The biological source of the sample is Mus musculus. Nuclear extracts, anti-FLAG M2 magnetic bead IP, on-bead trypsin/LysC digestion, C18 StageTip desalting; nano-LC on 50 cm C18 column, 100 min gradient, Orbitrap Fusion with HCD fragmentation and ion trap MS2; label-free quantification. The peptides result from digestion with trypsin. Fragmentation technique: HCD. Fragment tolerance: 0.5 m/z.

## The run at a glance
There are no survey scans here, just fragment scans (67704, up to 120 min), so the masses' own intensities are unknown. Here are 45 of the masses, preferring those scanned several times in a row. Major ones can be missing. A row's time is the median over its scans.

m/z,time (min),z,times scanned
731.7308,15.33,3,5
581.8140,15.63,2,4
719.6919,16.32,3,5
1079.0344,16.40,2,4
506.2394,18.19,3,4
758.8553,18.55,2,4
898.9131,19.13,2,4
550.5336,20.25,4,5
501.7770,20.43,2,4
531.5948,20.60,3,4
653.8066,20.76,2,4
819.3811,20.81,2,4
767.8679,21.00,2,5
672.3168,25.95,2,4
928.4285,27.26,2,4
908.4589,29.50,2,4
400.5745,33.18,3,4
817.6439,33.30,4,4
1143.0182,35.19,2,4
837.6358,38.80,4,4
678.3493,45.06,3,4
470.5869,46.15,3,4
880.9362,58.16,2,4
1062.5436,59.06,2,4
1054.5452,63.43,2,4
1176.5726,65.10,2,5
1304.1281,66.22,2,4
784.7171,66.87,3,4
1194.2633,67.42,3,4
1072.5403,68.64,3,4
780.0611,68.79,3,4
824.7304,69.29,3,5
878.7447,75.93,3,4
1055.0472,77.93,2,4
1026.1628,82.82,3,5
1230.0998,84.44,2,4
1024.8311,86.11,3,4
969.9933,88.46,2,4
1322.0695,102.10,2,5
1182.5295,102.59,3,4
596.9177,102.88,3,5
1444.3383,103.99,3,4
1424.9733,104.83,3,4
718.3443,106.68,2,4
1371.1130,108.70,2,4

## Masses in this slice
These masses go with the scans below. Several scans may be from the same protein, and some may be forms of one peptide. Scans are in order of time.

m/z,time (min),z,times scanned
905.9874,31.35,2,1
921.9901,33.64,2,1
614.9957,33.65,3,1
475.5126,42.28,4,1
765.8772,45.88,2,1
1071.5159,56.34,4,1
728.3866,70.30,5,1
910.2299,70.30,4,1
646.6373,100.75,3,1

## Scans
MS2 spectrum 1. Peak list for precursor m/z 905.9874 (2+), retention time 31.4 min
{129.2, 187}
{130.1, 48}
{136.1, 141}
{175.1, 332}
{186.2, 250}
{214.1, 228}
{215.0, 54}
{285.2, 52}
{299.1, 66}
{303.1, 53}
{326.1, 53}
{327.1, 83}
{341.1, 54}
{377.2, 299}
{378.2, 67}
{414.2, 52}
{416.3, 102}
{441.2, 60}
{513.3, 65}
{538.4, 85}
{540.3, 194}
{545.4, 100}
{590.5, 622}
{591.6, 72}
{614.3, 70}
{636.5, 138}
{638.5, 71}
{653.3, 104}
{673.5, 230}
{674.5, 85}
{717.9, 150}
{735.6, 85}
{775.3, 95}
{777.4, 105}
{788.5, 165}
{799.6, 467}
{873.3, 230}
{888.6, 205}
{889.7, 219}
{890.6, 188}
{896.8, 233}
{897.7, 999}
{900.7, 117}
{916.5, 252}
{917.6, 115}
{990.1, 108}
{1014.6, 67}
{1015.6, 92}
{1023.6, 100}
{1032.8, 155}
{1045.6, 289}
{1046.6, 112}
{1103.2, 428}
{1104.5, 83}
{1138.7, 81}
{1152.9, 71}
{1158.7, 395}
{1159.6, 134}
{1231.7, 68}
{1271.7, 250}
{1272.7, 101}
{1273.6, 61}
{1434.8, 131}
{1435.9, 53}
Annotation: y(1)+ +R at 175.1 | y(2)+ +Q at 303.1 | y(3)+ +I at 416.3 | y(4)+ +E at 545.4 | y(5)+ +K at 673.5 | y(6)+ +D at 788.5 | y(7)+ +K at 916.5 | y(8)+ +E at 1045.6 | y(9)+ +L at 1158.7 | y(10)+ +L at 1271.7 | y(10)++ at 636.5 | y(11)+ +Y at 1434.8 | y(11)++ at 717.9 | y(12)++ +Y at 799.6 | b(2)+ +NV at 214.1 | b(3)+ +Y at 377.2 | b(4)+ +Y at 540.3 | b(5)+ +L at 653.3 | b(8)+ +LEK at 1023.6 | b(9)+ +D at 1138.7 | y(2)-H2O+ at 285.2 | a(2)+ at 186.2 | imm(Y) at 136.1 | b(3)+ iso1 at 378.2 | y(5)+ iso1 at 674.5 | y(7)+ iso1 at 917.6 | y(8)+ iso1 at 1046.6 | y(9)+ iso1 at 1159.6 | y(10)+ iso1 at 1272.7 | y(11)+ iso1 at 1435.9
Best candidate: NVYYLLEKDKEIQR
P(correct): 0.99

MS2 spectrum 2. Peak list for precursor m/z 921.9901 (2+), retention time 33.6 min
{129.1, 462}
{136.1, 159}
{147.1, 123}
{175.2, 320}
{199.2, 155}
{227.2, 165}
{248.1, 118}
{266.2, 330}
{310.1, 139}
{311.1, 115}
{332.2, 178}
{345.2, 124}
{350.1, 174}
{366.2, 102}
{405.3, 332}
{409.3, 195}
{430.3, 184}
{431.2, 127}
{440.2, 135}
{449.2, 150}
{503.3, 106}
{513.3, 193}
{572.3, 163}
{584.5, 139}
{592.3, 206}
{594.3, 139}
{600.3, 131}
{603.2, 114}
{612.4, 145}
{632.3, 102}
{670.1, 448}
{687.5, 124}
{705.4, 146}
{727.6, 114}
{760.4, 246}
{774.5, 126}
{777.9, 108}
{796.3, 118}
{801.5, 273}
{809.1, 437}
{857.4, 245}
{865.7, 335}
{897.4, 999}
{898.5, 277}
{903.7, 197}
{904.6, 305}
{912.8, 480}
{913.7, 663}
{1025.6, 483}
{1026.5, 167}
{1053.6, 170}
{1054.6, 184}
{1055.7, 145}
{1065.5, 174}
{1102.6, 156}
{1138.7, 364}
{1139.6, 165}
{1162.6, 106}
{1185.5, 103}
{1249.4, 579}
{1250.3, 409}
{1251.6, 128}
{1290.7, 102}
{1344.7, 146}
Annotation: y(1)+ +R at 175.2 | y(4)+ +EQA at 503.3 | y(5)+ +E at 632.3 | y(6)+ +Q at 760.4 | y(7)+ +H at 897.4 | y(7)++ at 449.2 | y(8)+ +K at 1025.6 | y(8)++ at 513.3 | y(9)+ +L at 1138.7 | y(10)+ +L at 1251.6 | y(11)++ +S at 670.1 | y(12)++ +D at 727.6 | y(13)++ +Y at 809.1 | y(14)++ +L at 865.7 | b(2)+ +IL at 227.2 | b(5)+ +YDS at 592.3 | b(6)+ +L at 705.4 | b(6)-H2O+ at 687.5 | a(2)+ at 199.2 | precursor-H2O++ at 912.8 | imm(Y) at 136.1 | y(7)+ iso1 at 898.5 | y(8)+ iso1 at 1026.5 | y(9)+ iso1 at 1139.6
Best candidate: ILYDSLLKHQEEQAR
P(correct): 0.99

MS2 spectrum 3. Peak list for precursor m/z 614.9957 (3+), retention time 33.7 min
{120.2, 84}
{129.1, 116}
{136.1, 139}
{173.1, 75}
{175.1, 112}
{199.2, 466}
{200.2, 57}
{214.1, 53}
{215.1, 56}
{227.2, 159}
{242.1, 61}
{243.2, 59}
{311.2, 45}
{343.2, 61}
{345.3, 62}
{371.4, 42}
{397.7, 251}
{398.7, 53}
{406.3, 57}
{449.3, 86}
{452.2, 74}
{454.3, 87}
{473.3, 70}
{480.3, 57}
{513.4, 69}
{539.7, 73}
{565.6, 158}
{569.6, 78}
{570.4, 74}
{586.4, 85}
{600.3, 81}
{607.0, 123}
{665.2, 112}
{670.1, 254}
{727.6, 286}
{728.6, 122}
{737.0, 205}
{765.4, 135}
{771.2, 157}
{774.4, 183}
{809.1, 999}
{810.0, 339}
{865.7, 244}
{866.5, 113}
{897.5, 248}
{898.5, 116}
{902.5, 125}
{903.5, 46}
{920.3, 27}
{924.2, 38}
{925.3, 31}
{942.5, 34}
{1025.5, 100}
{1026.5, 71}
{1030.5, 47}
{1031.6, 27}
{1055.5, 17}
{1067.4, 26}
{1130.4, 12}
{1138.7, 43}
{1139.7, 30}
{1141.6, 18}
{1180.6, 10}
Same neutral mass as scan 2, at another charge and at about the same time. The peaks in common include scan 2's y(7)++, y(8)+, y(8)++, y(9)+, y(11)++, y(12)++, y(13)++ and y(14)++.
Annotation: y(1)+ +R at 175.1 | y(7)+ at 897.5 | y(7)++ at 449.3 | y(8)+ +K at 1025.5 | y(8)++ at 513.4 | y(9)+ +L at 1138.7 | y(11)++ +SL at 670.1 | y(12)++ +D at 727.6 | y(13)++ +Y at 809.1 | y(14)++ +L at 865.7 | b(2)+ +IL at 227.2 | a(2)+ at 199.2 | imm(Y) at 136.1 | y(7)+ iso1 at 898.5 | y(8)+ iso1 at 1026.5 | y(9)+ iso1 at 1139.7
Best candidate: ILYDSLLKHQEEQAR
P(correct): 0.99

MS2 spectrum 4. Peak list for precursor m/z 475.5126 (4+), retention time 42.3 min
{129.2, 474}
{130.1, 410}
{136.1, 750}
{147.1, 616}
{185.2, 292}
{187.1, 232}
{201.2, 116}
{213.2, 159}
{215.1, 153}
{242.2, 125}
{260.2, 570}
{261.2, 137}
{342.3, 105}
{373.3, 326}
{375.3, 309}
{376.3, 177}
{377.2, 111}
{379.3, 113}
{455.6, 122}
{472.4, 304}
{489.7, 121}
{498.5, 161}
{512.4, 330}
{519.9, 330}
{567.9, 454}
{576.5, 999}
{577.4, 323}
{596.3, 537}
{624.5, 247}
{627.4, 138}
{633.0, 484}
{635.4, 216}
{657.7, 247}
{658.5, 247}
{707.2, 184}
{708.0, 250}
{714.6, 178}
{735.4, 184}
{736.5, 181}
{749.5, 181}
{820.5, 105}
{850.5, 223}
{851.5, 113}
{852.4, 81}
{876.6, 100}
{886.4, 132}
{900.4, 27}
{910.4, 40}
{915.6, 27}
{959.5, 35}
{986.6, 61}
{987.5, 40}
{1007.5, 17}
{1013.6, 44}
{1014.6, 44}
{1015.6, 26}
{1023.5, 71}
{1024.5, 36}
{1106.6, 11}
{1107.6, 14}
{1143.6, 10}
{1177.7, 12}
Annotation: y(1)+ +K at 147.1 | y(2)+ +L at 260.2 | y(3)+ +I at 373.3 | y(3)++ at 187.1 | y(4)+ +V at 472.4 | y(5)+ +Y at 635.4 | y(7)+ +QL at 876.6 | y(8)+ +H at 1013.6 | y(14)+++ at 596.3 | b(5)+ at 627.4 | b(7)+ +MQ at 886.4 | b(8)+ +H at 1023.5 | b(8)++ at 512.4 | b(9)++ +Q at 576.5 | b(10)++ +L at 633.0 | b(11)++ +Y at 714.6 | b(13)++ +VI at 820.5 | y(1)-H2O+ at 129.2 | y(2)-H2O+ at 242.2 | a(2)+ at 201.2 | imm(Y) at 136.1 | b(8)+ iso1 at 1024.5
Best candidate: LDRQNMQHQLYVILK
P(correct): 0.99

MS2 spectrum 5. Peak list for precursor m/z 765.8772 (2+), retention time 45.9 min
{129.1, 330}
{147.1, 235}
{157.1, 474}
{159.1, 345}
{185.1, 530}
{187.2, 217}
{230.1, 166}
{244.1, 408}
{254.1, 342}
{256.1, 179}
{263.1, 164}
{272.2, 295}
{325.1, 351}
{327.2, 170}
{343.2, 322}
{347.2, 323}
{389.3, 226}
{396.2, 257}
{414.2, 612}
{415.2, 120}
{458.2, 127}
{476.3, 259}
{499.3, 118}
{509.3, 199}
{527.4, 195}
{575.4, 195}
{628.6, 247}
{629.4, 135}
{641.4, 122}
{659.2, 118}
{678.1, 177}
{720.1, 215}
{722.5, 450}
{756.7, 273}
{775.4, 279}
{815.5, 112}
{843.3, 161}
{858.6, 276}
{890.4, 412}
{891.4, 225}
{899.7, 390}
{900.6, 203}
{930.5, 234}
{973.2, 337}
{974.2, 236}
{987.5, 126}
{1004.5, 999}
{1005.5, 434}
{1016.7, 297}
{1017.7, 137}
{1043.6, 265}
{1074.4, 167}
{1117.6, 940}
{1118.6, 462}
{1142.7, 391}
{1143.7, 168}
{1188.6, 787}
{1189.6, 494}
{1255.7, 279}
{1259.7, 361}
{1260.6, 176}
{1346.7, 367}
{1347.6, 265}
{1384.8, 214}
Annotation: y(1)+ +K at 147.1 | y(3)+ +CP at 347.2 | y(4)+ +E at 476.3 | y(5)+ +V at 575.4 | y(7)+ +SL at 775.4 | y(8)+ +D at 890.4 | y(9)+ +N at 1004.5 | y(10)+ +L at 1117.6 | y(11)+ +A at 1188.6 | y(12)+ +A at 1259.7 | y(13)+ +S at 1346.7 | y(14)++ +P at 722.5 | b(2)+ +SP at 185.1 | b(3)+ +S at 272.2 | b(4)+ +A at 343.2 | b(5)+ +A at 414.2 | b(6)+ +L at 527.4 | b(7)+ +N at 641.4 | b(9)+ +DS at 843.3 | y(1)-H2O+ at 129.1 | y(4)-H2O+ at 458.2 | y(9)-NH3+ at 987.5 | b(3)-H2O+ at 254.1 | b(4)-H2O+ at 325.1 | b(5)-H2O+ at 396.2 | b(6)-H2O+ at 509.3 | a(2)+ at 157.1 | a(6)+ at 499.3 | a(9)+ at 815.5 | y(2)+ or a(3)+ at 244.1 | precursor-H2O++ at 756.7 | b(5)+ iso1 at 415.2 | y(8)+ iso1 at 891.4 | y(9)+ iso1 at 1005.5 | y(10)+ iso1 at 1118.6 | y(11)+ iso1 at 1189.6 | y(12)+ iso1 at 1260.6 | y(13)+ iso1 at 1347.6
Best candidate: SPSAALNDSLVECPK
P(correct): 0.99

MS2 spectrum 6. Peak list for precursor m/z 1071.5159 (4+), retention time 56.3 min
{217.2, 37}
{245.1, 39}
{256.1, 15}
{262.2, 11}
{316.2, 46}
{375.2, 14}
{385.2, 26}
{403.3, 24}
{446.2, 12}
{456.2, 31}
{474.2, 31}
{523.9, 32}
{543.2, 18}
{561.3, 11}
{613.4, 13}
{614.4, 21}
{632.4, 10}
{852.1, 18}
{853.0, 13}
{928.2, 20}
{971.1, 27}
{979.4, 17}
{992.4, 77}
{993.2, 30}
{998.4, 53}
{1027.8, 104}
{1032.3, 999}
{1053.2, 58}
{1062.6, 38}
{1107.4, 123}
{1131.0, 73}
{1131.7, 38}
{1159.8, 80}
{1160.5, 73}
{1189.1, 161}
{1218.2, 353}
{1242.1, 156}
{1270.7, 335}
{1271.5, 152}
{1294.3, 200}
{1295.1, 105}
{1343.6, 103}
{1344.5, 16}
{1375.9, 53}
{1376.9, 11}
Annotation: y(3)+ +SLR at 375.2 | y(8)++ at 523.9 | y(15)++ at 928.2 | y(26)+++ at 998.4 | y(29)+++ +AYY at 1131.0 | y(30)+++ +S at 1159.8 | y(34)+++ at 1270.7 | y(35)+++ +A at 1294.3 | b(3)+ +SAP at 256.1 | b(4)+ +F at 403.3 | b(5)+ +A at 474.2 | b(6)+ +S at 561.3 | b(7)+ +A at 632.4 | b(4)-H2O+ at 385.2 | b(5)-H2O+ at 456.2 | b(7)-H2O+ at 614.4
Best candidate: SAPFASASSSAYYGGYSRPYGGDKPWPSLLDKEREESLR isolated at M+1
P(correct): 0.30

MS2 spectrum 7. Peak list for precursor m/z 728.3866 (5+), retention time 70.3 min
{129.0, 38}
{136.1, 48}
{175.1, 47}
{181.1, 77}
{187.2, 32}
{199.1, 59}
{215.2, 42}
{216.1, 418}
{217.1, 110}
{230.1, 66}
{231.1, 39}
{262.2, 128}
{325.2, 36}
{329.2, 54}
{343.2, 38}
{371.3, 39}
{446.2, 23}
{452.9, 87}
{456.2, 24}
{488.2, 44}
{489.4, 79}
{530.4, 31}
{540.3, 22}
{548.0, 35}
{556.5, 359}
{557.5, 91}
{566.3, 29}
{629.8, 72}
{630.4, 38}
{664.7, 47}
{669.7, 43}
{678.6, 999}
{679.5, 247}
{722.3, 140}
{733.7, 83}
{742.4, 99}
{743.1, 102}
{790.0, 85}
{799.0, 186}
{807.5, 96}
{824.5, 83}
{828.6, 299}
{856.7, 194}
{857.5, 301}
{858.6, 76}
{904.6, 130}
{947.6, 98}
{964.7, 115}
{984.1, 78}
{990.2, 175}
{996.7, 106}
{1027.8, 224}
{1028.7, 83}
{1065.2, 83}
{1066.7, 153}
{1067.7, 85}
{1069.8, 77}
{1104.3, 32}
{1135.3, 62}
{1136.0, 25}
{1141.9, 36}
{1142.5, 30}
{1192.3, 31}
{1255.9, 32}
Annotation: y(1)+ +R at 175.1 | y(2)+ +S at 262.2 | y(4)+ +PE at 488.2 | y(9)++ at 556.5 | y(11)++ +PF at 678.6 | y(12)++ +Q at 742.4 | y(14)++ +TE at 857.5 | y(16)++ +TI at 964.7 | y(18)++ +GF at 1066.7 | y(19)++ +H at 1135.3 | y(25)+++ at 990.2 | y(26)+++ +L at 1027.8 | b(2)+ +SQ at 216.1 | b(3)+ +I at 329.2 | b(2)-NH3+ at 199.1 | b(5)-H2O+ at 540.3
Best candidate: SQITQLESLKQLHGFTITEQPFPLQREPESR
P(correct): 0.99

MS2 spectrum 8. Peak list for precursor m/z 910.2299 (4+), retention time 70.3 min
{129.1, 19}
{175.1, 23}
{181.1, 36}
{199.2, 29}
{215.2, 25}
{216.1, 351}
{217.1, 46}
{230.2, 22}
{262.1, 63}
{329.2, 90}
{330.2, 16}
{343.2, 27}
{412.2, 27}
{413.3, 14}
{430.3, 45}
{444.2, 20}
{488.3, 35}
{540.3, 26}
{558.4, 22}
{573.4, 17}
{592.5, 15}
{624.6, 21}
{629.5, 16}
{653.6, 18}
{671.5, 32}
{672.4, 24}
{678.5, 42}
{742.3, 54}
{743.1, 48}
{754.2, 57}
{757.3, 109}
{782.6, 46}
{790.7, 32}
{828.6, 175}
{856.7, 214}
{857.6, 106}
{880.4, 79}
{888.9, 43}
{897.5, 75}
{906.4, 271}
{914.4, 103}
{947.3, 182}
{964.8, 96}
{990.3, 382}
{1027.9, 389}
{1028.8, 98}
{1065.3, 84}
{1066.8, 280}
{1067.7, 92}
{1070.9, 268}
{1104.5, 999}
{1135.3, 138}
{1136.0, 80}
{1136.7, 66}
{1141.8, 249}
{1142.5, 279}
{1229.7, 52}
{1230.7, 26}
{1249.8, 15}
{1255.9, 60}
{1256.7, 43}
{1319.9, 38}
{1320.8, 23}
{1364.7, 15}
Same neutral mass as scan 7, at another charge and at about the same time. Recurring here: that scan's y(4)+, y(11)++, y(12)++, y(16)++, y(18)++, y(19)++, y(25)+++ and y(26)+++.
Annotation: y(1)+ +R at 175.1 | y(2)+ +S at 262.1 | y(4)+ +PE at 488.3 | y(11)++ at 678.5 | y(12)++ +Q at 742.3 | y(15)++ +ITE at 914.4 | y(16)++ +T at 964.8 | y(18)++ +GF at 1066.8 | y(19)++ +H at 1135.3 | y(19)+++ at 757.3 | y(22)++ +KQL at 1319.9 | y(24)+++ +SL at 947.3 | y(25)+++ +E at 990.3 | y(26)+++ +L at 1027.9 | y(29)+++ +ITQ at 1141.8 | b(2)+ +SQ at 216.1 | b(3)+ +I at 329.2 | b(4)+ +T at 430.3 | b(5)+ +Q at 558.4 | b(6)+ +L at 671.5 | b(13)++ at 754.2 | b(20)++ at 1142.5 | b(2)-NH3+ at 199.2 | b(4)-H2O+ at 412.2 | b(5)-H2O+ at 540.3 | b(16)-H2O++ at 897.5
Best candidate: SQITQLESLKQLHGFTITEQPFPLQREPESR
P(correct): 0.99

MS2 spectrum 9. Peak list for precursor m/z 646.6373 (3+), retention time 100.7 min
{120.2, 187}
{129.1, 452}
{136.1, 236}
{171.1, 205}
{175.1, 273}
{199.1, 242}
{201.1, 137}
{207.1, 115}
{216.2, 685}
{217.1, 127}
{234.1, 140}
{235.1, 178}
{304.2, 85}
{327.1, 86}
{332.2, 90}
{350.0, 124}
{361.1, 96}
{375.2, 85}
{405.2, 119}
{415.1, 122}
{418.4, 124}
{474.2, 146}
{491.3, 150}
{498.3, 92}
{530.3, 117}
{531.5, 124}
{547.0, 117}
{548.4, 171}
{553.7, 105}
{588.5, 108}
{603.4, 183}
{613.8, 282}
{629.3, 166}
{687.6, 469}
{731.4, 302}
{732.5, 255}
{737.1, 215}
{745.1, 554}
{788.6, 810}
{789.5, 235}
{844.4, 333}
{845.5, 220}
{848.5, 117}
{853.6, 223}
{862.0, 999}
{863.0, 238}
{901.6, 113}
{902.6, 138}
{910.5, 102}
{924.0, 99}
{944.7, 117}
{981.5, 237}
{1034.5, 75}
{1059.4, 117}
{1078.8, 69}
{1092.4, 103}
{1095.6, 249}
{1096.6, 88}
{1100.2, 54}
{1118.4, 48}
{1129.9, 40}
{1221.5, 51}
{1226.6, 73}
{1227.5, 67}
Annotation: y(1)+ +R at 175.1 | y(2)+ +W at 361.1 | y(3)+ +L at 474.2 | y(4)+ +E at 603.4 | y(5)+ +Q at 731.4 | y(6)+ +L at 844.4 | y(7)+ +H at 981.5 | y(7)++ at 491.3 | y(8)+ +N at 1095.6 | y(8)++ at 548.4 | y(9)+ +M at 1226.6 | y(9)++ at 613.8 | y(10)++ +F at 687.6 | y(11)++ +D at 745.1 | y(12)++ +S at 788.6 | y(13)++ +F at 862.0 | b(2)+ +TN at 216.2 | b(2)-NH3+ at 199.1 | imm(F) at 120.2 | y(6)+ iso1 at 845.5 | y(8)+ iso1 at 1096.6 | y(9)+ iso1 at 1227.5
Best candidate: TNFSDFMNHLQELWR
P(correct): 0.99

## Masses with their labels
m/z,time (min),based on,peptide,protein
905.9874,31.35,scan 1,NVYYLLEKDKEIQR,Cep55
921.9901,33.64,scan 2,ILYDSLLKHQEEQAR,Cep55
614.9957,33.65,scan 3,ILYDSLLKHQEEQAR,Cep55
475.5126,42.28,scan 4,LDRQNMQHQLYVILK,Cep55
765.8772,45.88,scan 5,SPSAALNDSLVECPK,Cep55
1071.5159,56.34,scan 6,SAPFASASSSAYYGGYSRPYGGDKPWPSLLDKEREESLR isolated at M+1 (only a guess),"Nkap, if the peptide is right"
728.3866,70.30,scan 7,SQITQLESLKQLHGFTITEQPFPLQREPESR,Cep55
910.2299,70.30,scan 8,SQITQLESLKQLHGFTITEQPFPLQREPESR,Cep55
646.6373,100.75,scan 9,TNFSDFMNHLQELWR,Rnf213

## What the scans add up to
- Scans 1, 2, 3, 4, 5, 7 and 8: 5 peptides of Centrosomal protein of 55 kDa (Cep55, Q8BT07). These scans cover residues 73-86, 333-347, 367-381, 388-418 and 426-440 of its 462 residues.